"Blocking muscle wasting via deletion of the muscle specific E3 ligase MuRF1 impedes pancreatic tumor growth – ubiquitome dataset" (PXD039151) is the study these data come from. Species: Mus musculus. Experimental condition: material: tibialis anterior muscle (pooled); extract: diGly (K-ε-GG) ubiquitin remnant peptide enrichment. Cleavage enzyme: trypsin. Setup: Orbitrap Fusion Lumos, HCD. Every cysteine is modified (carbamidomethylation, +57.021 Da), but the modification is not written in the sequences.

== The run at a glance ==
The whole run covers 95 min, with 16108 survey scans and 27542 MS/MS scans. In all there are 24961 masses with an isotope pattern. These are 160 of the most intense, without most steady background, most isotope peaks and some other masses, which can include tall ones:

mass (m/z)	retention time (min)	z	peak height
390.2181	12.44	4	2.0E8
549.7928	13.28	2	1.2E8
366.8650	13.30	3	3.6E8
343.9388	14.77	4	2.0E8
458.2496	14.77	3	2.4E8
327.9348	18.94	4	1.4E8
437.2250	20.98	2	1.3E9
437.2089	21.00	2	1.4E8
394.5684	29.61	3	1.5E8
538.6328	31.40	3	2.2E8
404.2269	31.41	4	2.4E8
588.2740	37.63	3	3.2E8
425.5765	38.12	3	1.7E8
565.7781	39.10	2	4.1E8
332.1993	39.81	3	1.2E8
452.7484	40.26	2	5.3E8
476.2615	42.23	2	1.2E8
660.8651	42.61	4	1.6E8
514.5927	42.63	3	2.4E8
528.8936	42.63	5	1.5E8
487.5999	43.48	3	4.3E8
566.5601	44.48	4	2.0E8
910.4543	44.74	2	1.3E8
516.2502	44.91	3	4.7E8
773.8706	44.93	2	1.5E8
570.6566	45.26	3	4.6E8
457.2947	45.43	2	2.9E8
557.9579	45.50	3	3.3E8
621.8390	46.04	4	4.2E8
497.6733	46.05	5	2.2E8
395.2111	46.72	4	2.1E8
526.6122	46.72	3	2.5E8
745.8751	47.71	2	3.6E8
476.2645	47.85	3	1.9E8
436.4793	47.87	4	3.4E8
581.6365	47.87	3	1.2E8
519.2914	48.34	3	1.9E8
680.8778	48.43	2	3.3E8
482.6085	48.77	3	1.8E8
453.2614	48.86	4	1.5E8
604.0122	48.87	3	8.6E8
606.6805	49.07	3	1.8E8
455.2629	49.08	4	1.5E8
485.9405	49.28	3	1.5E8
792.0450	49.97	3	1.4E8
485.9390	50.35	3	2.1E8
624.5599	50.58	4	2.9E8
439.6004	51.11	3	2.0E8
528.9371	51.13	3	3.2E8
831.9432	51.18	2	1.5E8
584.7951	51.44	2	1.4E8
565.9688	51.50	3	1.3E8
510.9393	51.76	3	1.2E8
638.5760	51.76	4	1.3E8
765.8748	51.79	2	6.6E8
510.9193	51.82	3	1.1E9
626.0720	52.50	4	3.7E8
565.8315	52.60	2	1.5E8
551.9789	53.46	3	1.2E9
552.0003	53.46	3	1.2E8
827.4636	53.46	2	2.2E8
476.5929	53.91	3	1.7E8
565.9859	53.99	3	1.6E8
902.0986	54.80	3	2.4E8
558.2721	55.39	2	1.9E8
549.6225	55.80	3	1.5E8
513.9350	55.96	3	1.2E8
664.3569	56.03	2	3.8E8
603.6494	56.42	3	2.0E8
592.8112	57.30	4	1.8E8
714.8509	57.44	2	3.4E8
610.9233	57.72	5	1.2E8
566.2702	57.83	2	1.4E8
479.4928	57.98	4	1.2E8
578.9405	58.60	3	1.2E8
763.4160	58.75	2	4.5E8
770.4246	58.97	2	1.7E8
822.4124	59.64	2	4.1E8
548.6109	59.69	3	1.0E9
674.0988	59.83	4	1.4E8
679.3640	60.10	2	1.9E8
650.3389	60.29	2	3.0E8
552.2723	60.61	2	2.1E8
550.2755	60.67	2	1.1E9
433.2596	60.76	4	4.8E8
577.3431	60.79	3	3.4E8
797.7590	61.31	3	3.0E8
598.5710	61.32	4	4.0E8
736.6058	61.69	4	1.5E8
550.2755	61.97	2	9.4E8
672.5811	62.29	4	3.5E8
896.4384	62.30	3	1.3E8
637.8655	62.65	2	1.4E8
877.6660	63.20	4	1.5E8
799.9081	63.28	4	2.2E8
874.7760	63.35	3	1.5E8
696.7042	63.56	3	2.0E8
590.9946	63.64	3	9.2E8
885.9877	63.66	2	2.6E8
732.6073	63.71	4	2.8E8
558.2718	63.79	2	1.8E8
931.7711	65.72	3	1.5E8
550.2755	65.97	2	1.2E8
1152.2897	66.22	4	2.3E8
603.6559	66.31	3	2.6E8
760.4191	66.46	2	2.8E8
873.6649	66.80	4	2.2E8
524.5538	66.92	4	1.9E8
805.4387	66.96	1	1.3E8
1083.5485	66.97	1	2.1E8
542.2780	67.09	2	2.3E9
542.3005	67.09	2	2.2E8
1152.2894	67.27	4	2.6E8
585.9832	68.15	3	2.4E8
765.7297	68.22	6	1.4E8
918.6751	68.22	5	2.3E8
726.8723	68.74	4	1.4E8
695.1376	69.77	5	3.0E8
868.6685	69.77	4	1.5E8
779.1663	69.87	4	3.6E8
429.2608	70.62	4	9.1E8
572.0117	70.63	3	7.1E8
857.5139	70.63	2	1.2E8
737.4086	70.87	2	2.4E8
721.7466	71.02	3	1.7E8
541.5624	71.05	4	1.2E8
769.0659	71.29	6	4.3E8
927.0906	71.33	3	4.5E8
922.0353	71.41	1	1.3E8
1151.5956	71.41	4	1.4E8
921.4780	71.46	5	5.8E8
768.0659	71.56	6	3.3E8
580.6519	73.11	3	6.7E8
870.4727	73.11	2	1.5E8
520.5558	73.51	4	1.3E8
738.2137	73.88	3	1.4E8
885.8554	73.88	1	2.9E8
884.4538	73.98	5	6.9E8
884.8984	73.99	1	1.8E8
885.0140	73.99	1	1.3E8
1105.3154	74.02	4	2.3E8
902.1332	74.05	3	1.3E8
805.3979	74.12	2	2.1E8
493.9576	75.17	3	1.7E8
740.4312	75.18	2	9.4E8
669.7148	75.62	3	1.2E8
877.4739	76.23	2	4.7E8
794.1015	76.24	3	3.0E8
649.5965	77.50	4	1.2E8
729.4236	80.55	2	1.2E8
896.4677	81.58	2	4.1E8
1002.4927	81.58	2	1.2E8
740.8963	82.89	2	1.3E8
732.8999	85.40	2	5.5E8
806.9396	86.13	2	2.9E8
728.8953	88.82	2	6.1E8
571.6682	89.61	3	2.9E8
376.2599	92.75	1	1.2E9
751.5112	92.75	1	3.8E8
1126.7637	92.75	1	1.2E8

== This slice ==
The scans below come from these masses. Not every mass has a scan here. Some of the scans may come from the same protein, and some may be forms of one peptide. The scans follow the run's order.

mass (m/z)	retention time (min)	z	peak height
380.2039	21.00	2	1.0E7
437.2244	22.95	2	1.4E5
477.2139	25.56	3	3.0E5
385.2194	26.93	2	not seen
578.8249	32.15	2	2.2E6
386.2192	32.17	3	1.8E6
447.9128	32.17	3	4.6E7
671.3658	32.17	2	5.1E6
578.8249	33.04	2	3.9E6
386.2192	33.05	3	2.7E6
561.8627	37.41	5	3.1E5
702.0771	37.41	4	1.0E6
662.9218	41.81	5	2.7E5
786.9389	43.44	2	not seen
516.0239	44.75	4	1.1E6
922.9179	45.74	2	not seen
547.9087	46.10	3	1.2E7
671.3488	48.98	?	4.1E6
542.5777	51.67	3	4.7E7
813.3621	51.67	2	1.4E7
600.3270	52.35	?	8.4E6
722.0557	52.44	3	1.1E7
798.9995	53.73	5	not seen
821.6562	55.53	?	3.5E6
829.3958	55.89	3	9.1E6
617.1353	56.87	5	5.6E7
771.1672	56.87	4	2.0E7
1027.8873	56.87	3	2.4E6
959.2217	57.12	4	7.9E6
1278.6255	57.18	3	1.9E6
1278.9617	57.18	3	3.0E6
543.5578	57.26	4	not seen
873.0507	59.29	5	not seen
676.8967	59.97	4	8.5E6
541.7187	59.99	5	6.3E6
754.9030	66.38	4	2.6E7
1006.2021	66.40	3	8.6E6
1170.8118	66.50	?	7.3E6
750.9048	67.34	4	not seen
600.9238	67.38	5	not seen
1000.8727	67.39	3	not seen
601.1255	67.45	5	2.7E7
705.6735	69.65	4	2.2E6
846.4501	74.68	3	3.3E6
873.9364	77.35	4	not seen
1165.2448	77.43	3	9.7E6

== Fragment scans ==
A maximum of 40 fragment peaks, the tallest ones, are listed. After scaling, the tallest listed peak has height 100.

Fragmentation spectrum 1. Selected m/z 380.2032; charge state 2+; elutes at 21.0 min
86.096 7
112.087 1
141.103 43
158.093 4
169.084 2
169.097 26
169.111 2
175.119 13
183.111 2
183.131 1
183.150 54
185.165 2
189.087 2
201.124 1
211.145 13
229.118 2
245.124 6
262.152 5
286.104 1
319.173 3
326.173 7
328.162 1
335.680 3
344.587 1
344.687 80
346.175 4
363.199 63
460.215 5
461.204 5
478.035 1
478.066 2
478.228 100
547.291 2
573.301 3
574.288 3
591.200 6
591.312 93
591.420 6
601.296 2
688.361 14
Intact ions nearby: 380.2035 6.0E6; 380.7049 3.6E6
Best match: APLDTSR
Probability: 0.99
Source protein: Myosin-binding protein C, fast-type (Mybpc2, Q5XKE0)
Fragment ions: 86.096 [L/I immonium], 112.087 [R-NH3 immonium], 141.103 [a2], 158.093 [y1-NH3], 169.097 [b2], 175.119 [y1], 183.150 [int PL-CO], 189.087 [int TS], 201.124 [int LD-CO], 211.145 [int PL], 229.118 [int LD], 245.124 [y2-NH3], 262.152 [y2], 326.173 [int PLD], 335.680 [y6-H2O^2+], 344.687 [y6^2+], 346.175 [y3-NH3], 363.199 [y3], 460.215 [y4-H2O], 461.204 [y4-NH3], 478.228 [y4], 573.301 [y5-H2O], 574.288 [y5-NH3], 591.312 [y5], 688.361 [y6]

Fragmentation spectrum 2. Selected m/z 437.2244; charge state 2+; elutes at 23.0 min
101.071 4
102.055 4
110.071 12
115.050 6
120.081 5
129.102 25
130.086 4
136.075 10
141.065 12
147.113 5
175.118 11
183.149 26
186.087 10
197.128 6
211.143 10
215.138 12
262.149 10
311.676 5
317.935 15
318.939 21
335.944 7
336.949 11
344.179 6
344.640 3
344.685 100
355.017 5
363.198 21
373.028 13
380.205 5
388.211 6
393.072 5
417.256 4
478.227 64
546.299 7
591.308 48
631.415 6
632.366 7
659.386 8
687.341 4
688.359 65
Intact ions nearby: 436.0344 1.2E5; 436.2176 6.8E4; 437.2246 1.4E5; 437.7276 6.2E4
Against scan 1, the neutral mass is about 114.04 Da heavier. The peaks in common include scan 1's y1, y2, y3, y4, y5, y6 and y6^2+.
Best match: GGAPLDTSR
Probability: 0.99
Source protein: Myosin-binding protein C, fast-type (Mybpc2, Q5XKE0)
Fragment ions: 115.050 [b2], 175.118 [y1], 183.149 [int PL-CO], 186.087 [b3], 211.143 [int PL], 262.149 [y2], 344.685 [y6^2+], 363.198 [y3], 380.205 [y7^2+], 478.227 [y4], 591.308 [y5], 688.359 [y6]

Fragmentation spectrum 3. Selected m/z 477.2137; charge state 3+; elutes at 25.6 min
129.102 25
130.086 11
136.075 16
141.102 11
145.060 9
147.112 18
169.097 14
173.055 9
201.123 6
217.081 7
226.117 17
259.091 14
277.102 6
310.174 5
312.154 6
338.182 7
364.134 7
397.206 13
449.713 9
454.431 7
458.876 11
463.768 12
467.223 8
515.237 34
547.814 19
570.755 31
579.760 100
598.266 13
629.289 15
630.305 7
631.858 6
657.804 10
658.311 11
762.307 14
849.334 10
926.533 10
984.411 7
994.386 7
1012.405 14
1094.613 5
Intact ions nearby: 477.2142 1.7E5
Best match: DGVEMTREDSYK
Probability: 0.99
Source protein: Myosin-binding protein C, fast-type (Mybpc2, Q5XKE0)
Fragment ions: 129.102 [y1-H2O], 130.086 [y1-NH3], 136.075 [Y immonium], 145.060 [a2], 147.112 [y1], 173.055 [b2], 310.174 [y2], 397.206 [y3], 449.713 [y7^2+], 515.237 [y8^2+], 570.755 [y9-H2O^2+], 579.760 [y9^2+], 629.289 [y10^2+], 657.804 [y11^2+], 658.311 [y11^2+ iso1]

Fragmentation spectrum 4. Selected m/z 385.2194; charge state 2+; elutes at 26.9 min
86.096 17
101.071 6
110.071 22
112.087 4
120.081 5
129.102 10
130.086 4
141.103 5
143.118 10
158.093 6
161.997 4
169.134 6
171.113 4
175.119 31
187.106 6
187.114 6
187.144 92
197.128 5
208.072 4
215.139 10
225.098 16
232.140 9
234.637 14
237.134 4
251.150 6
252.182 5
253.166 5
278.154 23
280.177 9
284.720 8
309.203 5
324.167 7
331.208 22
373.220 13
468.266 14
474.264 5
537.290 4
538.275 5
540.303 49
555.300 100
Best match: TISHVGR
Probability: 0.99
Source protein: Myosin-binding protein C, fast-type (Mybpc2, Q5XKE0)
Fragment ions: 86.096 [L/I immonium], 110.071 [H immonium], 112.087 [R-NH3 immonium], 158.093 [y1-NH3], 175.119 [y1], 187.144 [a2], 197.128 [b2-H2O], 215.139 [b2], 225.098 [int SH], 232.140 [y2], 234.637 [y4^2+], 237.134 [int HV], 278.154 [y5^2+], 324.167 [int SHV], 331.208 [y3], 468.266 [y4], 537.290 [y5-H2O], 538.275 [y5-NH3], 555.300 [y5]

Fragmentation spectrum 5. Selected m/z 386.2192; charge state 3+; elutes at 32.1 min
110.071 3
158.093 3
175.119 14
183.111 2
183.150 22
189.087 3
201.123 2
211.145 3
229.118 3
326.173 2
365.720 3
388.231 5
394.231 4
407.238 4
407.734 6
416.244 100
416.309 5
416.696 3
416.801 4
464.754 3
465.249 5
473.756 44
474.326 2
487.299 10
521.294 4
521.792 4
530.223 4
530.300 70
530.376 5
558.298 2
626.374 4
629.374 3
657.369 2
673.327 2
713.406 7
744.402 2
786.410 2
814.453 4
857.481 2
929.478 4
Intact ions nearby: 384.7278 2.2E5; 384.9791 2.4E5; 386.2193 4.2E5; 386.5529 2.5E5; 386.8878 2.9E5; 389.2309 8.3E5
Best match: PLDTSRVNVR
Probability: 0.99
Source protein: Myosin-binding protein C, fast-type (Mybpc2, Q5XKE0)
Fragment ions: 158.093 [y1-NH3], 175.119 [y1], 183.150 [a2], 189.087 [int TS], 201.123 [int LD-CO], 211.145 [b2], 229.118 [int LD], 326.173 [b3], 365.720 [y6^2+], 388.231 [y3], 407.238 [y7-H2O^2+], 407.734 [y7-NH3^2+], 416.244 [y7^2+], 464.754 [y8-H2O^2+], 465.249 [y8-NH3^2+], 473.756 [y8^2+], 487.299 [y4], 521.294 [y9-H2O^2+], 521.792 [y9-NH3^2+], 530.300 [y9^2+], 626.374 [y5-NH3], 713.406 [y6-NH3], 814.453 [y7-NH3], 929.478 [y8-NH3]

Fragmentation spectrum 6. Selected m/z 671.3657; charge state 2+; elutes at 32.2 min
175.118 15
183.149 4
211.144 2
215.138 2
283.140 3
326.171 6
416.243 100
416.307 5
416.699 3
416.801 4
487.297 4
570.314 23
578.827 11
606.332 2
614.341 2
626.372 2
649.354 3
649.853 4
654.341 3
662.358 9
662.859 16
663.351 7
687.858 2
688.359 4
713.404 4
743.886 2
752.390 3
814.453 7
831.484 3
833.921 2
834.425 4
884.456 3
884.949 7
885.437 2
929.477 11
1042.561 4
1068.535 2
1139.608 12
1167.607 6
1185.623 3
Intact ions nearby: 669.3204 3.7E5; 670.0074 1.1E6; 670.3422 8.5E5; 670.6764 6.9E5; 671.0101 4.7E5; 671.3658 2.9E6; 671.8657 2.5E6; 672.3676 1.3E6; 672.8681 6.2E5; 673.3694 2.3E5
Against scan 5, the neutral mass is about 185.08 Da heavier. The two peak together, so the shorter may have broken off the longer in the ion source. The peaks in common include scan 5's y1, y4 and y7^2+.
Best match: GGAPLDTSRVNVR
Probability: 0.99
Source protein: Myosin-binding protein C, fast-type (Mybpc2, Q5XKE0)
Fragment ions: 175.118 [y1], 183.149 [int PL-CO], 211.144 [int PL], 283.140 [b4], 326.171 [int PLD], 416.243 [y7^2+], 487.297 [y4], 570.314 [y10-NH3^2+], 578.827 [y10^2+], 614.341 [y11^2+], 626.372 [y5-NH3], 662.358 [prec-H2O^2+], 713.404 [y6-NH3], 814.453 [y7-NH3], 831.484 [y7], 929.477 [y8-NH3], 1042.561 [y9-NH3], 1068.535 [b11], 1139.608 [y10-NH3], 1167.607 [b12]

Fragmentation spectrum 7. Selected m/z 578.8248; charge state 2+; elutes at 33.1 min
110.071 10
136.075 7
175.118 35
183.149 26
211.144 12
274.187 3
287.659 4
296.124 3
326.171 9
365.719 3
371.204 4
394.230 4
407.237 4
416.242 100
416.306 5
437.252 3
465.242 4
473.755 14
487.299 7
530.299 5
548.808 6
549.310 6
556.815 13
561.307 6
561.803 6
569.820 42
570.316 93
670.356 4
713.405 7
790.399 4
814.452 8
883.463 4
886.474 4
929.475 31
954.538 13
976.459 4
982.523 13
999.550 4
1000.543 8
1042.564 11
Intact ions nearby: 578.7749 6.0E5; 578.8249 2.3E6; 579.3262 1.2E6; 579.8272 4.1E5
The same neutral mass as scan 5, in a different charge state. The peaks in common include that scan's b2, b3, y1, y4, y6^2+, y7^2+, y8^2+ and y9^2+.
Best match: PLDTSRVNVR
Probability: 0.99
Source protein: Myosin-binding protein C, fast-type (Mybpc2, Q5XKE0)
Fragment ions: 175.118 [y1], 183.149 [a2], 211.144 [b2], 274.187 [y2], 326.171 [b3], 365.719 [y6^2+], 371.204 [y3-NH3], 407.237 [y7-H2O^2+], 416.242 [y7^2+], 465.242 [y8-NH3^2+], 473.755 [y8^2+], 487.299 [y4], 530.299 [y9^2+], 569.820 [prec-H2O^2+], 570.316 [prec-NH3^2+], 670.356 [b6], 713.405 [y6-NH3], 814.452 [y7-NH3], 883.463 [b8], 929.475 [y8-NH3], 954.538 [a9], 982.523 [b9], 1042.564 [y9-NH3]

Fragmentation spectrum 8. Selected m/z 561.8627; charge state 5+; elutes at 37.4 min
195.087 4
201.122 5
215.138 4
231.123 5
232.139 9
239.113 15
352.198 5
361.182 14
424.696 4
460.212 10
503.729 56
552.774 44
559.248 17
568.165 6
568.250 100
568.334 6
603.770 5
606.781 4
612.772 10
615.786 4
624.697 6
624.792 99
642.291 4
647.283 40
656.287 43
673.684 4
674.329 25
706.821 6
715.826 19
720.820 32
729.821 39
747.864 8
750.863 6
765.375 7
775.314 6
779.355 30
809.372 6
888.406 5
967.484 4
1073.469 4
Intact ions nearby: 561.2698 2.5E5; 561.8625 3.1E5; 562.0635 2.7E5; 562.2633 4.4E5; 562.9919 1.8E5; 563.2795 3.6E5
Best match: THIEQRPDCSSFVIESAERSDEGR
Probability: 0.99
Source protein: Myosin-binding protein C, fast-type (Mybpc2, Q5XKE0)
Fragment ions: 232.139 [y2], 239.113 [b2], 352.198 [b3], 361.182 [y3], 424.696 [y7^2+], 460.212 [y8^2+], 503.729 [y9^2+], 559.248 [y10-H2O^2+], 568.250 [y10^2+], 603.770 [b10-H2O^2+], 612.772 [b10^2+], 615.786 [y11-H2O^2+], 624.792 [y11^2+], 647.283 [b11-H2O^2+], 656.287 [b11^2+], 674.329 [y12^2+], 720.820 [b12-H2O^2+], 729.821 [b12^2+], 747.864 [y13^2+], 779.355 [b13^2+]

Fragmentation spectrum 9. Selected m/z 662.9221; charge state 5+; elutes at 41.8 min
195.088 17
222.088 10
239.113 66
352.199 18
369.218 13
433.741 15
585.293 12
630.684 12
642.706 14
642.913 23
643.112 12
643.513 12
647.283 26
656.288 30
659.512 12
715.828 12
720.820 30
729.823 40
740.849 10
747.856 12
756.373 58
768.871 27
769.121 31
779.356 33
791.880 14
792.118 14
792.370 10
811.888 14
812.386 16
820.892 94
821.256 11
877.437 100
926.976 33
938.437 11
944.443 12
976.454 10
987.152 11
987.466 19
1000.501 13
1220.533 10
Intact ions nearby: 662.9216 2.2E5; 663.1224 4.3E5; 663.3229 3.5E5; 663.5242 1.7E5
Relative to scan 8, this peptide measures about 505.30 Da heavier. Recurring here: scan 8's b2, b3, b11^2+, b12^2+ and b13^2+. Moved by the same mass, divided by the ion's charge: that scan's y9^2+ to 756.373 (y13^2+ here), y10^2+ to 820.892 (y14^2+ here), y11^2+ to 877.437 (y15^2+ here), y12^2+ to 926.976 (y16^2+ here), y13^2+ to 1000.501 (y17^2+ here).
Best match: THIEQRPDCSSFVIESAERSDEGRYTIK
Probability: 0.90
Source protein: Myosin-binding protein C, fast-type (Mybpc2, Q5XKE0)
Fragment ions: 239.113 [b2], 352.199 [b3], 369.218 [y6^2+], 433.741 [y7^2+], 585.293 [y15^3+], 642.706 [y27^5+], 647.283 [b11-H2O^2+], 656.288 [b11^2+], 659.512 [prec-NH3^5+], 720.820 [b12-H2O^2+], 729.823 [b12^2+], 747.856 [y13-NH3^2+], 756.373 [y13^2+], 779.356 [b13^2+], 811.888 [y14-H2O^2+], 812.386 [y14-NH3^2+], 820.892 [y14^2+], 877.437 [y15^2+], 926.976 [y16^2+], 1000.501 [y17^2+]

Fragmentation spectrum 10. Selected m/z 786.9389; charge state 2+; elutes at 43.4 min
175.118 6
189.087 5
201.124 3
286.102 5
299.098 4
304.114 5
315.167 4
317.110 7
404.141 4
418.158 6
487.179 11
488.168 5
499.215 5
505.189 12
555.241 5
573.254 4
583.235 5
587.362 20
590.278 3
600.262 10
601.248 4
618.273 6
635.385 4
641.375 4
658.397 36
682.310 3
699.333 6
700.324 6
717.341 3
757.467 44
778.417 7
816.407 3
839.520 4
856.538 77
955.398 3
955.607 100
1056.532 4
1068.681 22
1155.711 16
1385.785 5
Best match: TSDNSIVVVAGNKLR
Probability: 0.99
Source protein: Myosin-binding protein C, fast-type (Mybpc2, Q5XKE0)
Fragment ions: 175.118 [y1], 189.087 [b2], 201.124 [int SI], 286.102 [b3-H2O], 299.098 [int SDN-H2O], 304.114 [b3], 315.167 [int NSI], 317.110 [int SDN], 404.141 [int SDNS], 418.158 [b4], 487.179 [b5-H2O], 488.168 [b5-NH3], 505.189 [b5], 587.362 [y5], 590.278 [a6], 600.262 [b6-H2O], 601.248 [b6-NH3], 618.273 [b6], 635.385 [y12^2+], 641.375 [y6-NH3], 658.397 [y6], 699.333 [b7-H2O], 717.341 [b7], 757.467 [y7], 778.417 [prec-NH3^2+], 816.407 [b8], 839.520 [y8-NH3], 856.538 [y8], 955.607 [y9], 1068.681 [y10], 1155.711 [y11]

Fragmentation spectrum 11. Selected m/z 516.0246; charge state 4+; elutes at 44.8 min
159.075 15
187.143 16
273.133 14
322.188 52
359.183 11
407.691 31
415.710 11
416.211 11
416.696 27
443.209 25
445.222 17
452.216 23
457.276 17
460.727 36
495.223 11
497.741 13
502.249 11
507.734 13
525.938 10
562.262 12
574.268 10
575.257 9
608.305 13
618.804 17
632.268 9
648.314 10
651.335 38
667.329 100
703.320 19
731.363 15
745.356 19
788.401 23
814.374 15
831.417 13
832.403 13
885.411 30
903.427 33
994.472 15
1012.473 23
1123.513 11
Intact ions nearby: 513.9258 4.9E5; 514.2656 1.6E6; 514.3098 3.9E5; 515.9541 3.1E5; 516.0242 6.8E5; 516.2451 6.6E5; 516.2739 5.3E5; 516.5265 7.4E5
Best match: TGITLK[GG]PLEYKEHDFR
Probability: 0.99
Source protein: Myosin-binding protein C, fast-type (Mybpc2, Q5XKE0)
Fragment ions: 159.075 [b2], 322.188 [y2], 407.691 [y6-NH3^2+], 416.211 [y6^2+], 445.222 [y10^3+], 457.276 [int TLK[GG]], 497.741 [y7^2+], 525.938 [y11^3+], 562.262 [y8^2+], 574.268 [y4], 618.804 [y9^2+], 667.329 [y10^2+], 703.320 [y5], 788.401 [y11^2+], 814.374 [y6-NH3], 831.417 [y6], 994.472 [y7], 1123.513 [y8]

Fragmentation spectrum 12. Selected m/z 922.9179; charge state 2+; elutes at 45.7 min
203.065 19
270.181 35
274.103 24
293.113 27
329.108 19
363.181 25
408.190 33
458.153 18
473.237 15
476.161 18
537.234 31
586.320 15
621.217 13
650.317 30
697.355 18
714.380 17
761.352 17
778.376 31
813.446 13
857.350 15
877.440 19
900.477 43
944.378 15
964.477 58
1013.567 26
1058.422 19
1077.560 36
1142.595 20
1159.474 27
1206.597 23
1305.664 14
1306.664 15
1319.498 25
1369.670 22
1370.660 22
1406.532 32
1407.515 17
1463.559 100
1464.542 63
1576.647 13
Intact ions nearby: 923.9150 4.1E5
Best match: SDSGEYELSVQIENM[Oxidation]K
Probability: 0.99
Source protein: Myosin-binding protein C, fast-type (Mybpc2, Q5XKE0)
Fragment ions: 203.065 [b2], 274.103 [int SGE], 329.108 [b4-H2O], 408.190 [y3], 458.153 [b5-H2O], 473.237 [y4-CH4SO], 476.161 [b5], 537.234 [y4], 586.320 [y5-CH4SO], 621.217 [b6-H2O], 650.317 [y5], 714.380 [y6-CH4SO], 761.352 [y6-NH3], 778.376 [y6], 813.446 [y7-CH4SO], 877.440 [y7], 900.477 [y8-CH4SO], 964.477 [y8], 1013.567 [y9-CH4SO], 1077.560 [y9], 1206.597 [y10], 1305.664 [y11-CH4SO], 1306.664 [y11-CH4SO iso1], 1369.670 [y11]
Likely co-fragmented peptide: VGLIGSCTNSSYEDMGR, charge 2, m/z 923.41; its peaks: 270.181 [b3], 363.181 [y3], 857.350 [y7], 944.378 [y8], 1058.422 [y9], 1159.474 [y10], 1319.498 [y11], 1406.532 [y12], 1463.559 [y13]

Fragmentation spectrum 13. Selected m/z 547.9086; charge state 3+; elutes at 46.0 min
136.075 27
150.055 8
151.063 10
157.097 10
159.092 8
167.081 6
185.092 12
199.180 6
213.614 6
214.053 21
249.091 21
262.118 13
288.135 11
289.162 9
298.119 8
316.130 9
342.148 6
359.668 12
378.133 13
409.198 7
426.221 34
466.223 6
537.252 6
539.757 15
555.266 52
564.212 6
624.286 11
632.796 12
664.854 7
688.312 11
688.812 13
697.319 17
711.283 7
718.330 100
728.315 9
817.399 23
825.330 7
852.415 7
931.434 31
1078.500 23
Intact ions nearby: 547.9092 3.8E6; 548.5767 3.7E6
Best match: TM[Oxidation]EWFNVYEHNR
Probability: 0.99
Source protein: Myosin-binding protein C, fast-type (Mybpc2, Q5XKE0)
Fragment ions: 136.075 [Y immonium], 159.092 [W immonium], 185.092 [b2-CH4SO], 213.614 [y3^2+], 249.091 [b2], 262.118 [int FN], 288.135 [int EW-CO], 289.162 [y2], 298.119 [int EW-H2O], 316.130 [int EW], 359.668 [y5^2+], 378.133 [b3], 409.198 [y6^2+], 426.221 [y3], 466.223 [y7^2+], 537.252 [y4-H2O], 539.757 [y8^2+], 555.266 [y4], 564.212 [b4], 624.286 [y9-NH3^2+], 632.796 [y9^2+], 688.312 [y10-H2O^2+], 688.812 [y10-NH3^2+], 697.319 [y10^2+], 711.283 [b5], 718.330 [y5], 817.399 [y6], 825.330 [b6], 931.434 [y7], 1078.500 [y8]

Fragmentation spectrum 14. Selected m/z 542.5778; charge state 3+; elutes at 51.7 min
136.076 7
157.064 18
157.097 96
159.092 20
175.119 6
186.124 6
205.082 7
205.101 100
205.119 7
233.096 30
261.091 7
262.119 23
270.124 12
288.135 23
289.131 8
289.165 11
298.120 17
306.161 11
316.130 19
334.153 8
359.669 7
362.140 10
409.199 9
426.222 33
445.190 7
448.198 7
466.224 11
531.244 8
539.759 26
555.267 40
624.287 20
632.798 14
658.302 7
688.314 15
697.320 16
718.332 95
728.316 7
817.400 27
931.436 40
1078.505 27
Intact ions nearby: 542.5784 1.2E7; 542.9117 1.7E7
Against scan 13, the neutral mass is about 15.99 Da lighter. Recurring here: that scan's y6, y6^2+, y7, y7^2+, y8, y8^2+, y9^2+ and y10^2+. Shifted by that mass: scan 13's b2 to 233.096, b3 to 362.140.
Best match: TMEWFNVYEHNR
Probability: 0.99
Source protein: Myosin-binding protein C, fast-type (Mybpc2, Q5XKE0)
Fragment ions: 136.076 [Y immonium], 159.092 [W immonium], 175.119 [y1], 205.101 [a2], 233.096 [b2], 261.091 [int ME], 262.119 [int FN], 288.135 [int EW-CO], 289.165 [y2], 298.120 [int EW-H2O], 306.161 [int WF-CO], 316.130 [int EW], 334.153 [int WF], 359.669 [y5^2+], 362.140 [b3], 409.199 [y6^2+], 426.222 [y3], 448.198 [int WFN], 466.224 [y7^2+], 531.244 [y8-NH3^2+], 539.759 [y8^2+], 555.267 [y4], 624.287 [y9-NH3^2+], 632.798 [y9^2+], 688.314 [y10-H2O^2+], 697.320 [y10^2+], 718.332 [y5], 817.400 [y6], 931.436 [y7], 1078.505 [y8]

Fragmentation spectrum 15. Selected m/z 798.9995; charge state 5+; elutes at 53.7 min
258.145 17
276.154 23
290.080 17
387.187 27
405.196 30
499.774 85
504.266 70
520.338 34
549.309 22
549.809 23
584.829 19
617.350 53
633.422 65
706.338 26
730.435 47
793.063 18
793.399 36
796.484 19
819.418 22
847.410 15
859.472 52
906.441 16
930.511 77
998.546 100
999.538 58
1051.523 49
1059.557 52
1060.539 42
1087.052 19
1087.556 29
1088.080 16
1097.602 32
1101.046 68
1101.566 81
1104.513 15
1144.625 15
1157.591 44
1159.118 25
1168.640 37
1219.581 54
Best match: RHILIYSDVAQEDGGRYQVITNGGQCEAELIVEEK as its M+1 isotope
Probability: 0.85
Other possibilities: RHILIYSDVAQEDGGRYQVITN[Deamidated]GGQCEAELIVEEK 0.10
A deamidated peptide is hard to tell from a heavier isotope of the unmodified one.
Source protein: Myosin-binding protein C, fast-type (Mybpc2, Q5XKE0)
Fragment ions under the best match: 258.145 [y2-H2O], 276.154 [y2], 290.080 [int CE], 387.187 [y3-H2O], 405.196 [y3], 499.774 [b8^2+], 504.266 [y4], 520.338 [b4], 549.309 [b9^2+], 549.809 [b9^2+ iso1], 584.829 [b10^2+], 617.350 [y5], 633.422 [b5], 730.435 [y6], 796.484 [b6], 859.472 [y7], 930.511 [y8], 998.546 [b8], 1051.523 [b18^2+], 1059.557 [y9], 1097.602 [b9], 1101.046 [b19^2+], 1157.591 [b20^2+], 1168.640 [b10], 1219.581 [y10]

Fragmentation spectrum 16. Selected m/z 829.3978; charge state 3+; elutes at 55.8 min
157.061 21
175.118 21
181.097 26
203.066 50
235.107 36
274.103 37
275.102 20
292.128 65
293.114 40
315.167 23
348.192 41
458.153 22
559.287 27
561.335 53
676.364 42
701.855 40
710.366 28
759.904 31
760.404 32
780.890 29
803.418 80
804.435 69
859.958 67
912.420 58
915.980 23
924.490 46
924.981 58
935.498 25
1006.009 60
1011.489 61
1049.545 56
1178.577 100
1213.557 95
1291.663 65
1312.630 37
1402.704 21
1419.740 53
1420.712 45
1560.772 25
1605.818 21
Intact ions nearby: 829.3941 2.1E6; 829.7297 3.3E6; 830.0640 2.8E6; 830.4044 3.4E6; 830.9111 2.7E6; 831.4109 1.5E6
Against scan 12, this peptide measures about 641.35 Da heavier. Shared peaks include that scan's b2. Shifted by that mass: that scan's y3 to 1049.545 (y9 here), y4 to 1178.577 (y10 here), y5 to 1291.663 (y11 here), y6 to 1419.740 (y12 here), y8 to 1605.818 (y14 here).
Best match: SDSGEYELSVQIENMKDTATIR
Probability: 0.99
Source protein: Myosin-binding protein C, fast-type (Mybpc2, Q5XKE0)
Fragment ions: 175.118 [y1], 203.066 [b2], 274.103 [int SGE], 275.102 [int EY-H2O], 293.114 [int EY], 315.167 [int SVQ], 458.153 [b5-H2O], 561.335 [y5], 676.364 [y6], 701.855 [y12-NH3^2+], 710.366 [y12^2+], 759.904 [y13^2+], 760.404 [y13^2+ iso1], 803.418 [y14^2+], 859.958 [y15^2+], 915.980 [y16-NH3^2+], 924.490 [y16^2+], 935.498 [y8], 1006.009 [y17^2+], 1049.545 [y9], 1178.577 [y10], 1291.663 [y11], 1402.704 [y12-NH3], 1419.740 [y12], 1605.818 [y14]

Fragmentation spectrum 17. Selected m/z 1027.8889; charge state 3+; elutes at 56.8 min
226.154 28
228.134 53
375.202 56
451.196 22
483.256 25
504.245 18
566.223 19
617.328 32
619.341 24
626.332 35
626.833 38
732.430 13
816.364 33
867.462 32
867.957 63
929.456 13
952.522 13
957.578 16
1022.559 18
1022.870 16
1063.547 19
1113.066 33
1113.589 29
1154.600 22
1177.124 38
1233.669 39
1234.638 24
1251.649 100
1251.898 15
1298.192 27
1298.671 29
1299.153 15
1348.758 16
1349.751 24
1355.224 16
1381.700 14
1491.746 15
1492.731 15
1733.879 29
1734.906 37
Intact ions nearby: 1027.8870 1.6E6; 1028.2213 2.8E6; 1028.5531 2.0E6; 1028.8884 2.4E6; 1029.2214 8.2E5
Best match: LNFLEIKVEYVPKQEPPKIHLDCSGK
Probability: 0.90
Source protein: Myosin-binding protein C, fast-type (Mybpc2, Q5XKE0)
Fragment ions: 226.154 [int PK], 228.134 [b2], 375.202 [b3], 451.196 [y4], 483.256 [int PKQE], 504.245 [int NFLE], 566.223 [y5], 617.328 [b5], 626.332 [y11^2+], 626.833 [y11^2+ iso1], 816.364 [y7], 867.462 [y15^2+], 867.957 [y15^2+ iso1], 929.456 [y8], 957.578 [b8], 1154.600 [y10], 1234.638 [y11-NH3], 1251.649 [y11], 1348.758 [b11], 1349.751 [b11 iso1], 1733.879 [y15]

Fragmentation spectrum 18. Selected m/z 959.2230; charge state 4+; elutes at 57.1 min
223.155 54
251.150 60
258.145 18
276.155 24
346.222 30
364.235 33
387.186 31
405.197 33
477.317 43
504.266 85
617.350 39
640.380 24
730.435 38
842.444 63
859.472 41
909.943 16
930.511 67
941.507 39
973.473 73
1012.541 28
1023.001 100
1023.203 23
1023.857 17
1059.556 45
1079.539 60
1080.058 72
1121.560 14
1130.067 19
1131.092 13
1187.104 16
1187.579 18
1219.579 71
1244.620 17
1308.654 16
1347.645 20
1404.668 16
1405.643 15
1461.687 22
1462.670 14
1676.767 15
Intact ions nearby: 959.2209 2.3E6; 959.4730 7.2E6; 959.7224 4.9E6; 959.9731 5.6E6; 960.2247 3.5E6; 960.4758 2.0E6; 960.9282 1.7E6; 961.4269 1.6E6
Best match: HILIYSDVAQEDGGRYQVITNGGQCEAELIVEEK
Probability: 0.99
Source protein: Myosin-binding protein C, fast-type (Mybpc2, Q5XKE0)
Fragment ions: 223.155 [a2], 251.150 [b2], 258.145 [y2-H2O], 276.155 [y2], 346.222 [b3-H2O], 364.235 [b3], 387.186 [y3-H2O], 405.197 [y3], 477.317 [b4], 504.266 [y4], 617.350 [y5], 640.380 [b5], 730.435 [y6], 842.444 [b7], 859.472 [y7], 930.511 [y8], 941.507 [b8], 973.473 [b17^2+], 1012.541 [b9], 1023.001 [b18^2+], 1059.556 [y9], 1079.539 [b19^2+], 1121.560 [b20-NH3^2+], 1130.067 [b20^2+], 1187.104 [b21^2+], 1219.579 [y10], 1347.645 [y11], 1404.668 [y12], 1461.687 [y13], 1676.767 [y15]

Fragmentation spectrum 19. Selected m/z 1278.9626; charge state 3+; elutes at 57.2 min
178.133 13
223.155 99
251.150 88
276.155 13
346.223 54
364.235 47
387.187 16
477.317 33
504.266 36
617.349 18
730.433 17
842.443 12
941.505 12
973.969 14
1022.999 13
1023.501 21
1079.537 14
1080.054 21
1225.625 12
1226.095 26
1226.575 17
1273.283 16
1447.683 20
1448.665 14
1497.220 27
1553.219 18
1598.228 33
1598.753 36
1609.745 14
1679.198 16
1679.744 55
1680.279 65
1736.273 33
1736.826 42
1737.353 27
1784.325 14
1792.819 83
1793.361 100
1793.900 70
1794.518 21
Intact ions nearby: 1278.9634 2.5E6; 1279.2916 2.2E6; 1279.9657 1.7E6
Best match: HILIYSDVAQEDGGRYQ[Deamidated]VITNGGQCEAELIVEEK
Probability: 0.30
Other possibilities: another sequence or form 0.70
Source protein: Myosin-binding protein C, fast-type (Mybpc2, Q5XKE0), if the peptide is right
Fragment ions: 223.155 [a2], 251.150 [b2], 276.155 [y2], 346.223 [b3-H2O], 364.235 [b3], 387.187 [y3-H2O], 477.317 [b4], 504.266 [y4], 617.349 [y5], 730.433 [y6], 842.443 [b7], 941.505 [b8], 973.969 [b17^2+], 1023.501 [b18^2+], 1080.054 [b19^2+], 1226.095 [y22^2+], 1273.283 [prec-NH3^3+], 1447.683 [y26^2+], 1497.220 [y27^2+], 1553.219 [b28^2+], 1598.228 [y29^2+], 1609.745 [b29^2+], 1679.744 [y30^2+], 1784.325 [y32-NH3^2+]

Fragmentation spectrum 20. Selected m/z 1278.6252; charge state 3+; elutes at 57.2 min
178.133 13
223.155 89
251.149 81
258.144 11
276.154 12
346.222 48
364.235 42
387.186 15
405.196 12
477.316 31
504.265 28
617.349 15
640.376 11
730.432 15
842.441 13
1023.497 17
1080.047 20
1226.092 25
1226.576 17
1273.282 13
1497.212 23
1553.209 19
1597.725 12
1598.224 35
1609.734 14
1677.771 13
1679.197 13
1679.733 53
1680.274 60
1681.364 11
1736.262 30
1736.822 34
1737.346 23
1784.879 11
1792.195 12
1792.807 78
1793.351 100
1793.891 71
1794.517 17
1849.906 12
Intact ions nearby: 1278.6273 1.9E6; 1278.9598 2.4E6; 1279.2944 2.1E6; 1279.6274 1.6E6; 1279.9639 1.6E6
Same neutral mass as scan 18, in a different charge state and at about the same time. Recurring here: that scan's b4, b5, b7, y2, y3, y4, y5 and y6.
Best match: HILIYSDVAQEDGGRYQVITNGGQCEAELIVEEK
Probability: 0.90
Source protein: Myosin-binding protein C, fast-type (Mybpc2, Q5XKE0)
Fragment ions: 223.155 [a2], 251.149 [b2], 258.144 [y2-H2O], 276.154 [y2], 346.222 [b3-H2O], 364.235 [b3], 387.186 [y3-H2O], 405.196 [y3], 477.316 [b4], 504.265 [y4], 617.349 [y5], 640.376 [b5], 730.432 [y6], 842.441 [b7]

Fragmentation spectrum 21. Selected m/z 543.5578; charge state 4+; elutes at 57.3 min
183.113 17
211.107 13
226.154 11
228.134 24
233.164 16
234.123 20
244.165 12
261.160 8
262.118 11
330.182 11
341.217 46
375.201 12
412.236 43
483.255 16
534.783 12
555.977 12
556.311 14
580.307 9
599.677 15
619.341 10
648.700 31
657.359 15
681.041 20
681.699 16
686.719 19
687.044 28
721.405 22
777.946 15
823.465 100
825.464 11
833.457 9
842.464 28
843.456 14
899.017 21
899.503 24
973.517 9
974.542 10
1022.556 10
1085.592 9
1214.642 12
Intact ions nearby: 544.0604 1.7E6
Relative to scan 17, the neutral mass is about 910.44 Da lighter. Recurring here: scan 17's b2 and b3. Shifted by that mass, divided by the ion's charge: scan 17's y10 to 244.165 (y2 here), y15^2+ to 412.236 (y7^2+ here).
Best match: LNFLEIKVEYVPKQEPPK
Probability: 0.99
Source protein: Myosin-binding protein C, fast-type (Mybpc2, Q5XKE0)
Fragment ions: 211.107 [b2-NH3], 226.154 [y2-H2O], 228.134 [b2], 233.164 [int FL-CO], 234.123 [int NF-CO], 244.165 [y2], 261.160 [int FL], 262.118 [int NF], 341.217 [y3], 375.201 [b3], 412.236 [y7^2+], 483.255 [int PKQE], 534.783 [y9-NH3^2+], 580.307 [y5-H2O], 599.677 [y15^3+], 648.700 [y16^3+], 657.359 [y11^2+], 686.719 [y17^3+], 721.405 [y12^2+], 777.946 [y13^2+], 823.465 [y7], 833.457 [y14-H2O^2+], 842.464 [y14^2+], 899.017 [y15^2+], 1085.592 [y9], 1214.642 [y10]

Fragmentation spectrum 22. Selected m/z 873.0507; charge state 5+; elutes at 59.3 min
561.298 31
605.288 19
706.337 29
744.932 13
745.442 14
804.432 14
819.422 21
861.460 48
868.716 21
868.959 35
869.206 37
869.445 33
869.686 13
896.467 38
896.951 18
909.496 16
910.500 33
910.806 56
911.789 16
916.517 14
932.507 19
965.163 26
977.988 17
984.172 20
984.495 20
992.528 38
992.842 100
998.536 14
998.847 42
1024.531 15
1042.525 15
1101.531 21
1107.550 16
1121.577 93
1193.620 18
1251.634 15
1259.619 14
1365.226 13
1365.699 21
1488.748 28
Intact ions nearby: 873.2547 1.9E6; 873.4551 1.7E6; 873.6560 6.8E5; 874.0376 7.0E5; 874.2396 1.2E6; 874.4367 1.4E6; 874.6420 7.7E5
Best match: ITISHVGRFHKLVIDDVRPEDEGDYTFVPDGYALSLSAK as its M+1 isotope
Probability: 0.40
Other possibilities: another sequence or form 0.60
Source protein: Myosin-binding protein C, fast-type (Mybpc2, Q5XKE0), if the peptide is right
Fragment ions: 561.298 [y11^2+], 744.932 [b13^2+], 869.445 [prec-NH3^5+], 909.496 [y9], 910.500 [y9 iso1], 916.517 [b16^2+], 1024.531 [y10], 1121.577 [y11], 1365.226 [b24^2+], 1488.748 [b26-NH3^2+]

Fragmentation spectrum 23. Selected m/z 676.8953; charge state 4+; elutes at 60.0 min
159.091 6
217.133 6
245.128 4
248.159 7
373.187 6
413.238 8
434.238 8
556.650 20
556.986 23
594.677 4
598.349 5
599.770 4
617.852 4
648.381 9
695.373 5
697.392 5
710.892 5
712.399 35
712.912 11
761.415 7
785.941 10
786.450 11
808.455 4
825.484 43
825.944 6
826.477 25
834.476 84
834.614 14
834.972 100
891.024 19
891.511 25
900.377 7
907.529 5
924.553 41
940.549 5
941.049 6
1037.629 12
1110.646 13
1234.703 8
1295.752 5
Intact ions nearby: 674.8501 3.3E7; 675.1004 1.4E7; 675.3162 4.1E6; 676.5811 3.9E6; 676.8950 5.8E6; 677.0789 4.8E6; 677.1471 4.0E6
Best match: KVGEALNLVIPFQGKPRPQVVWTK
Probability: 0.90
Source protein: Myosin-binding protein C, fast-type (Mybpc2, Q5XKE0)
Fragment ions: 159.091 [W immonium], 217.133 [int PF-CO], 245.128 [int PF], 248.159 [y2], 373.187 [int PFQ], 413.238 [b8^2+], 434.238 [y3], 556.650 [y14^3+], 556.986 [y14^3+ iso1], 598.349 [b6], 648.381 [y11^2+], 695.373 [b7-NH3], 712.399 [b7], 785.941 [y13^2+], 786.450 [y13^2+ iso1], 808.455 [b8-NH3], 825.484 [b8], 825.944 [y14-NH3^2+], 826.477 [y22^3+], 834.476 [y14^2+], 834.972 [y14^2+ iso1], 891.024 [y15^2+], 907.529 [b9-NH3], 924.553 [b9], 940.549 [y16^2+], 941.049 [y16^2+ iso1], 1037.629 [b10], 1110.646 [y9], 1295.752 [y11]

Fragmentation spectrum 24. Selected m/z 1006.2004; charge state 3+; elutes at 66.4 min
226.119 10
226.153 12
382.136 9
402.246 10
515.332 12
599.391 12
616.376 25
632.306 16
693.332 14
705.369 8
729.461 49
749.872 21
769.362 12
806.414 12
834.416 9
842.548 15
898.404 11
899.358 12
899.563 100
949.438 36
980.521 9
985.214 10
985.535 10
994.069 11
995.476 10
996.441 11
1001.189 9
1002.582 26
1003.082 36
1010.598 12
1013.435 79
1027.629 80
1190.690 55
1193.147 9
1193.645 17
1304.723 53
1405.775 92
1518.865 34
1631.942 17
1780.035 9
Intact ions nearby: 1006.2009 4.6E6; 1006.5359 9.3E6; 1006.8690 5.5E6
Best match: NKM[Oxidation]EIHEDPKFLITNYQGILTLNIR
Probability: 0.99
Source protein: Myosin-binding protein C, fast-type (Mybpc2, Q5XKE0)
Fragment ions: 226.119 [b2-NH3], 226.153 [int PK], 382.136 [int HED], 402.246 [y3], 515.332 [y4], 599.391 [int PKFLI], 616.376 [y5], 632.306 [b5], 693.332 [b11^2+], 705.369 [b6-CH4SO], 729.461 [y6], 749.872 [b12^2+], 769.362 [b6], 806.414 [b13^2+], 842.548 [y7], 898.404 [b7], 899.563 [y8], 949.438 [b8-CH4SO], 994.069 [y17-NH3^2+], 995.476 [b16^2+], 1002.582 [y17^2+], 1003.082 [y17^2+ iso1], 1010.598 [y9-NH3], 1013.435 [b8], 1027.629 [y9], 1190.690 [y10], 1193.147 [y20^2+], 1193.645 [y20^2+ iso1], 1304.723 [y11], 1405.775 [y12], 1518.865 [y13], 1631.942 [y14]

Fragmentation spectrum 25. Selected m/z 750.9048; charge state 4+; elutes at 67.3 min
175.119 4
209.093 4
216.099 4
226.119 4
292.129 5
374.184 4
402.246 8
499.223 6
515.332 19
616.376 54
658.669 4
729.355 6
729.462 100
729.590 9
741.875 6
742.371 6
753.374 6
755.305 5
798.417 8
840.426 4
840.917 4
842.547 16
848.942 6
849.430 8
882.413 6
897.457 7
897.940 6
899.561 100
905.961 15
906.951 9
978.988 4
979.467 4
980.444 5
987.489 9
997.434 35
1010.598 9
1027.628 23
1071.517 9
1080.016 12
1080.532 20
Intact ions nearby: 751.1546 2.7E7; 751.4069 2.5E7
Against scan 24, the neutral mass is about 15.99 Da lighter. The peaks in common include that scan's y3, y4, y5, y6, y7, y8 and y9. Shifted by that mass, divided by the ion's charge: that scan's b6 to 753.374, b7 to 882.413, b8 to 997.434, b12^2+ to 741.875, b13^2+ to 798.417.
Best match: NKMEIHEDPKFLITNYQGILTLNIR
Probability: 0.99
Source protein: Myosin-binding protein C, fast-type (Mybpc2, Q5XKE0)
Fragment ions: 175.119 [y1], 216.099 [int TN], 226.119 [b2-NH3], 292.129 [int YQ], 374.184 [b3], 402.246 [y3], 499.223 [b8^2+], 515.332 [y4], 616.376 [y5], 658.669 [b16^3+], 729.462 [y6], 741.875 [b12^2+], 742.371 [b12^2+ iso1], 753.374 [b6], 798.417 [b13^2+], 840.426 [b14-NH3^2+], 842.547 [y7], 848.942 [b14^2+], 882.413 [b7], 897.457 [b15-NH3^2+], 899.561 [y8], 905.961 [b15^2+], 978.988 [b16-NH3^2+], 987.489 [b16^2+], 997.434 [b8], 1010.598 [y9-NH3], 1027.628 [y9], 1071.517 [b18-NH3^2+]

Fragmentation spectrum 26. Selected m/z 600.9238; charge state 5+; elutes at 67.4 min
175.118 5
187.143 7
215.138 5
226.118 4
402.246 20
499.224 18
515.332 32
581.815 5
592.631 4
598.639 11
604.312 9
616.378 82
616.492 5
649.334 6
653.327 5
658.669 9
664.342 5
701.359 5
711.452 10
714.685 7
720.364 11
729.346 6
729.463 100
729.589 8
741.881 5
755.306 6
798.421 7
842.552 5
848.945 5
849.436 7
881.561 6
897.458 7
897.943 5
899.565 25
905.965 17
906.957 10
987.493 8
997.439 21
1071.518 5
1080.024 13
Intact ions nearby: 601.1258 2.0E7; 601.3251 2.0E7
Same neutral mass as scan 25, in a different charge state and at about the same time. Shared peaks include scan 25's b16^3+, y1, y3, y4, y5, y6, y7 and y8.
Best match: NKMEIHEDPKFLITNYQGILTLNIR
Probability: 0.99
Source protein: Myosin-binding protein C, fast-type (Mybpc2, Q5XKE0)
Fragment ions: 175.118 [y1], 187.143 [int IT-CO], 215.138 [int IT], 226.118 [b2-NH3], 402.246 [y3], 499.224 [b8^2+], 515.332 [y4], 604.312 [b15^3+], 616.378 [y5], 658.669 [b16^3+], 701.359 [b17^3+], 711.452 [y6-H2O], 720.364 [b18^3+], 729.463 [y6], 741.881 [b12^2+], 798.421 [b13^2+], 842.552 [y7], 848.945 [b14^2+], 881.561 [y8-H2O], 897.458 [b15-NH3^2+], 899.565 [y8], 905.965 [b15^2+], 987.493 [b16^2+], 997.439 [b8], 1071.518 [b18-NH3^2+], 1080.024 [b18^2+]

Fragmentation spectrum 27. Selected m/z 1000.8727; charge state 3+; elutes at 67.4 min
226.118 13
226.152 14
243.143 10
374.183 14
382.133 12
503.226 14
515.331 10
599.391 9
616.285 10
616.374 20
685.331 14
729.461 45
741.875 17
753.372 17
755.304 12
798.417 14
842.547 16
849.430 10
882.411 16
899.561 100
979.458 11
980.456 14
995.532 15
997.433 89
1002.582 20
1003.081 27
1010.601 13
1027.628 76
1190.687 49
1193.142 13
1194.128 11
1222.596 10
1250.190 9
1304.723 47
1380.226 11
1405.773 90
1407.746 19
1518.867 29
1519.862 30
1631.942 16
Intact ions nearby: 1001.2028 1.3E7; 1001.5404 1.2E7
The same neutral mass as scan 25, at another charge and at about the same time. The peaks in common include that scan's b12^2+, b13^2+, y4, y5, y6, y7, y8 and y9.
Best match: NKMEIHEDPKFLITNYQGILTLNIR
Probability: 0.99
Source protein: Myosin-binding protein C, fast-type (Mybpc2, Q5XKE0)
Fragment ions: 226.118 [b2-NH3], 226.152 [int PK], 243.143 [b2], 374.183 [b3], 382.133 [int HED], 503.226 [b4], 515.331 [y4], 599.391 [int PKFLI], 616.374 [y5], 685.331 [b11^2+], 729.461 [y6], 741.875 [b12^2+], 753.372 [b6], 798.417 [b13^2+], 842.547 [y7], 882.411 [b7], 899.561 [y8], 997.433 [b8], 1002.582 [y17^2+], 1003.081 [y17^2+ iso1], 1010.601 [y9-NH3], 1027.628 [y9], 1190.687 [y10], 1193.142 [y20^2+], 1222.596 [b10], 1304.723 [y11], 1405.773 [y12], 1518.867 [y13], 1519.862 [y13 iso1], 1631.942 [y14]

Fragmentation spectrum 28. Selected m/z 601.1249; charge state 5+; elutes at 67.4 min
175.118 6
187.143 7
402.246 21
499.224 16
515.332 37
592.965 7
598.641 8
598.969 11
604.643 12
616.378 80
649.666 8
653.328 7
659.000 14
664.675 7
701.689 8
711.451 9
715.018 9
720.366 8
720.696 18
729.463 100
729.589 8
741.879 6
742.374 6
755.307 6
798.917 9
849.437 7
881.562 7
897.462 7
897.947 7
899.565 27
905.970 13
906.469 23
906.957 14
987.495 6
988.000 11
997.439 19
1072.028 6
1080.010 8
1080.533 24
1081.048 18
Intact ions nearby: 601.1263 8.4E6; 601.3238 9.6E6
Best match: NKMEIHEDPKFLITNYQGILTLNIR as its M+1 isotope
Probability: 0.60
Other possibilities: NKMEIHEDPKFLITNYQ[Deamidated]GILTLNIR 0.15; another sequence or form 0.25
Source protein: Myosin-binding protein C, fast-type (Mybpc2, Q5XKE0), if the peptide is right
Fragment ions under the best match: 175.118 [y1], 402.246 [y3], 499.224 [b8^2+], 515.332 [y4], 616.378 [y5], 711.451 [y6-H2O], 720.366 [b18^3+], 720.696 [b18^3+ iso1], 729.463 [y6], 741.879 [b12^2+], 742.374 [b12^2+ iso1], 881.562 [y8-H2O], 897.462 [b15-NH3^2+], 899.565 [y8], 905.970 [b15^2+], 906.469 [b15^2+ iso1], 987.495 [b16^2+], 988.000 [b16^2+ iso1], 997.439 [b8]

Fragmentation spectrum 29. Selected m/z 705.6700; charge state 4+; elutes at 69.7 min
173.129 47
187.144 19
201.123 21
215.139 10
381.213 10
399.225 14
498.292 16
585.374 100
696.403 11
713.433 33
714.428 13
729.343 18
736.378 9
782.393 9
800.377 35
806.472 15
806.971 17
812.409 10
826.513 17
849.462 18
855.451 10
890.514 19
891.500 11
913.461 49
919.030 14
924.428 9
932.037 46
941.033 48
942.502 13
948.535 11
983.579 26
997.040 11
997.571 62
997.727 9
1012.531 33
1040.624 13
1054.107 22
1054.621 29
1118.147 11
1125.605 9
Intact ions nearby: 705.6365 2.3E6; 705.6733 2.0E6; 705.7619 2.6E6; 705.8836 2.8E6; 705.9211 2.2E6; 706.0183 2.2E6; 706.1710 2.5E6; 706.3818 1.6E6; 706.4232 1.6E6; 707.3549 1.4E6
Best match: ILFRVVGVNIAGRSEPATLLQPVTIR
Probability: 0.60
Other possibilities: another sequence or form 0.40
Source protein: Myosin-binding protein C, fast-type (Mybpc2, Q5XKE0), if the peptide is right
Fragment ions: 173.129 [int VT-CO], 187.144 [int TL-CO], 201.123 [int VT], 215.139 [int TL], 585.374 [y5], 696.403 [y6-NH3], 713.433 [y6], 806.472 [b15^2+], 806.971 [b15^2+ iso1], 826.513 [y7], 890.514 [b17^2+], 932.037 [b18-H2O^2+], 941.033 [b18^2+], 997.571 [b19^2+], 1054.107 [b20^2+], 1118.147 [b21^2+]
Likely co-fragmented peptide: SPTLVIAYLM[Oxidation]MR, charge 2, m/z 705.88; its peaks: 399.225 [b4], 498.292 [b5], 729.343 [y5], 800.377 [y6], 913.461 [y7], 1012.531 [y8]

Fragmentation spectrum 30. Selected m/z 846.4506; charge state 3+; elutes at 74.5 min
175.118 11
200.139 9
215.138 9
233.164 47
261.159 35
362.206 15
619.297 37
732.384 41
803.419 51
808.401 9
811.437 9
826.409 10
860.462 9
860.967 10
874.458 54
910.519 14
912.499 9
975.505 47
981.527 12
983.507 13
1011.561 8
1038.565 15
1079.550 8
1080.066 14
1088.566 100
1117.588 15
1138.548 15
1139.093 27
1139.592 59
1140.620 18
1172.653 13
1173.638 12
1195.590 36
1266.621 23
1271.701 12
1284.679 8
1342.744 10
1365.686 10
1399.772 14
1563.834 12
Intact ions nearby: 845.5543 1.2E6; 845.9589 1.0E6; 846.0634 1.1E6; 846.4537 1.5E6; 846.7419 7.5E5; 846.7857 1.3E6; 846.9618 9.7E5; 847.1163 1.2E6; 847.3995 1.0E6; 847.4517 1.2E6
Best match: FLTPLMDRVVVAGYTAALNCAVR
Probability: 0.99
Source protein: Myosin-binding protein C, fast-type (Mybpc2, Q5XKE0)
Fragment ions: 175.118 [y1], 215.138 [int LT], 233.164 [a2], 261.159 [b2], 362.206 [b3], 619.297 [y5], 732.384 [y6], 803.419 [y7], 860.462 [y16^2+], 860.967 [y16^2+ iso1], 874.458 [y8], 975.505 [y9], 983.507 [y18^2+], 1079.550 [y20-H2O^2+], 1080.066 [y20-NH3^2+], 1088.566 [y20^2+], 1138.548 [y10], 1139.093 [y21^2+], 1139.592 [y21^2+ iso1], 1172.653 [b10], 1195.590 [y11], 1266.621 [y12], 1271.701 [b11], 1342.744 [b12], 1365.686 [y13], 1399.772 [b13], 1563.834 [y15]

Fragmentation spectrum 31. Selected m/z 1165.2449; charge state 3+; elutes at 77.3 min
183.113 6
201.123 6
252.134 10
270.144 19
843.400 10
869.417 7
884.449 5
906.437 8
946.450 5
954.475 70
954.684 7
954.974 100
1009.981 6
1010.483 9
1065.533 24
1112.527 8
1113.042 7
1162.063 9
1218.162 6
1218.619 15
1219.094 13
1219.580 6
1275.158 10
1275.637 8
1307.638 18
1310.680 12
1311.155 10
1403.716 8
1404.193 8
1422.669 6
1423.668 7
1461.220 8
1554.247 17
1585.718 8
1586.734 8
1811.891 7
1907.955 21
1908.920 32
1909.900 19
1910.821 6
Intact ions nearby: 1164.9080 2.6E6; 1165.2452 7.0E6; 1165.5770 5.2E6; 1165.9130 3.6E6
Best match: none found

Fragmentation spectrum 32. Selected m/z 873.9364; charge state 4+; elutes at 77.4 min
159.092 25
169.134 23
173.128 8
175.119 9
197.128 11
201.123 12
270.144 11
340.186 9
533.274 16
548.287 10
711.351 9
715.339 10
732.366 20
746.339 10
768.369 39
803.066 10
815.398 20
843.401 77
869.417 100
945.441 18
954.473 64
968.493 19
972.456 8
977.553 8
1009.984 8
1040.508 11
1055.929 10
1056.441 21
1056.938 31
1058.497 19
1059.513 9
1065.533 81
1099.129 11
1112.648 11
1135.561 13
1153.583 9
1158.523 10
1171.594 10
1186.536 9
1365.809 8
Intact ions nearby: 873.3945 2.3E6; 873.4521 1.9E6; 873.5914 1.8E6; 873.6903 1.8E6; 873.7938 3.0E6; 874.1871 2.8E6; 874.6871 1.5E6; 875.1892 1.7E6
Best match: VTSVGEDWAILVWEPPKYDGGQPVTGYLMER
Probability: 0.90
Source protein: Myosin-binding protein C, fast-type (Mybpc2, Q5XKE0)
Fragment ions: 159.092 [W immonium], 169.134 [int PV-CO], 173.128 [a2], 175.119 [y1], 197.128 [int PV], 201.123 [b2], 270.144 [b3-H2O], 533.274 [y9^2+], 548.287 [y4], 711.351 [y5], 768.369 [y6], 869.417 [y7], 945.441 [b9], 954.473 [y17^2+], 968.493 [y8], 1009.984 [y18-H2O^2+], 1040.508 [b10-H2O], 1058.497 [b10], 1065.533 [y9], 1153.583 [b11-H2O], 1171.594 [b11]

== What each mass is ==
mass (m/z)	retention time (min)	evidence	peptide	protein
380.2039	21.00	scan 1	APLDTSR	Mybpc2
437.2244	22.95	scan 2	GGAPLDTSR	Mybpc2
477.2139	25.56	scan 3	DGVEMTREDSYK	Mybpc2
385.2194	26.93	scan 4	TISHVGR	Mybpc2
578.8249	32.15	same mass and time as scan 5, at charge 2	PLDTSRVNVR	Mybpc2
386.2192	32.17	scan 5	PLDTSRVNVR	Mybpc2
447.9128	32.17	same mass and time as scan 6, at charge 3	GGAPLDTSRVNVR	Mybpc2
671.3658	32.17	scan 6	GGAPLDTSRVNVR	Mybpc2
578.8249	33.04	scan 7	PLDTSRVNVR	Mybpc2
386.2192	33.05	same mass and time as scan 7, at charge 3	PLDTSRVNVR	Mybpc2
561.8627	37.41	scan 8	THIEQRPDCSSFVIESAERSDEGR	Mybpc2
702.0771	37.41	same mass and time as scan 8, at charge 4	THIEQRPDCSSFVIESAERSDEGR	Mybpc2
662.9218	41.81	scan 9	THIEQRPDCSSFVIESAERSDEGRYTIK	Mybpc2
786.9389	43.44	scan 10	TSDNSIVVVAGNKLR	Mybpc2
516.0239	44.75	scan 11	TGITLK[GG]PLEYKEHDFR	Mybpc2
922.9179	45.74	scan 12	SDSGEYELSVQIENM[Oxidation]K	Mybpc2
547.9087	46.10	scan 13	TM[Oxidation]EWFNVYEHNR	Mybpc2
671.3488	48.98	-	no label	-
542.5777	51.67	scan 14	TMEWFNVYEHNR	Mybpc2
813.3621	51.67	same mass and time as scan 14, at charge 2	TMEWFNVYEHNR	Mybpc2
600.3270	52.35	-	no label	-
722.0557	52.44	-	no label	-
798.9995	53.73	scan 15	RHILIYSDVAQEDGGRYQVITNGGQCEAELIVEEK as its M+1 isotope	Mybpc2
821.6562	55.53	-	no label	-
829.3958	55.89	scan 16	SDSGEYELSVQIENMKDTATIR	Mybpc2
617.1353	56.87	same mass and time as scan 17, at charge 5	LNFLEIKVEYVPKQEPPKIHLDCSGK	Mybpc2
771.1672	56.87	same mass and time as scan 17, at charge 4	LNFLEIKVEYVPKQEPPKIHLDCSGK	Mybpc2
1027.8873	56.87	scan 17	LNFLEIKVEYVPKQEPPKIHLDCSGK	Mybpc2
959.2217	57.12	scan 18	HILIYSDVAQEDGGRYQVITNGGQCEAELIVEEK	Mybpc2
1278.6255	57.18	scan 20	HILIYSDVAQEDGGRYQVITNGGQCEAELIVEEK	Mybpc2
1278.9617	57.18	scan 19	HILIYSDVAQEDGGRYQ[Deamidated]VITNGGQCEAELIVEEK (only a guess)	Mybpc2, if the peptide is right
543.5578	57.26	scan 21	LNFLEIKVEYVPKQEPPK	Mybpc2
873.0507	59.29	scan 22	ITISHVGRFHKLVIDDVRPEDEGDYTFVPDGYALSLSAK as its M+1 isotope (only a guess)	Mybpc2, if the peptide is right
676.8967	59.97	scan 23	KVGEALNLVIPFQGKPRPQVVWTK	Mybpc2
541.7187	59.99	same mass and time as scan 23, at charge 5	KVGEALNLVIPFQGKPRPQVVWTK	Mybpc2
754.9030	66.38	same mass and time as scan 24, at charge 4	NKM[Oxidation]EIHEDPKFLITNYQGILTLNIR	Mybpc2
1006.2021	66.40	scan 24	NKM[Oxidation]EIHEDPKFLITNYQGILTLNIR	Mybpc2
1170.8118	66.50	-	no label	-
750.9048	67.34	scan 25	NKMEIHEDPKFLITNYQGILTLNIR	Mybpc2
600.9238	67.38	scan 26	NKMEIHEDPKFLITNYQGILTLNIR	Mybpc2
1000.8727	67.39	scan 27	NKMEIHEDPKFLITNYQGILTLNIR	Mybpc2
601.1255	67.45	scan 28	NKMEIHEDPKFLITNYQGILTLNIR as its M+1 isotope (uncertain)	Mybpc2, if the peptide is right
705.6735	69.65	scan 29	ILFRVVGVNIAGRSEPATLLQPVTIR (uncertain)	Mybpc2, if the peptide is right
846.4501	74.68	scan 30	FLTPLMDRVVVAGYTAALNCAVR	Mybpc2
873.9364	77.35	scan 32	VTSVGEDWAILVWEPPKYDGGQPVTGYLMER	Mybpc2
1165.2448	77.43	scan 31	no label	-

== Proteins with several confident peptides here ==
- Scans 1, 2, 3, 4, 5, 6, 7, 8, 9, 10, 11, 12, 13, 14, 15, 16, 17, 18, 20, 21, 23, 24, 25, 26, 27, 30 and 32: 21 peptides of Myosin-binding protein C, fast-type (Mybpc2, Q5XKE0). These scans cover residues 376-387, 398-432, 480-486, 518-558, 587-614, 642-672, 848-884, 900-921, 971-982, 1025-1040, 1045-1067 and 1079-1103 of its 1136 residues. Scans 19, 22, 28 and 29 may belong here too.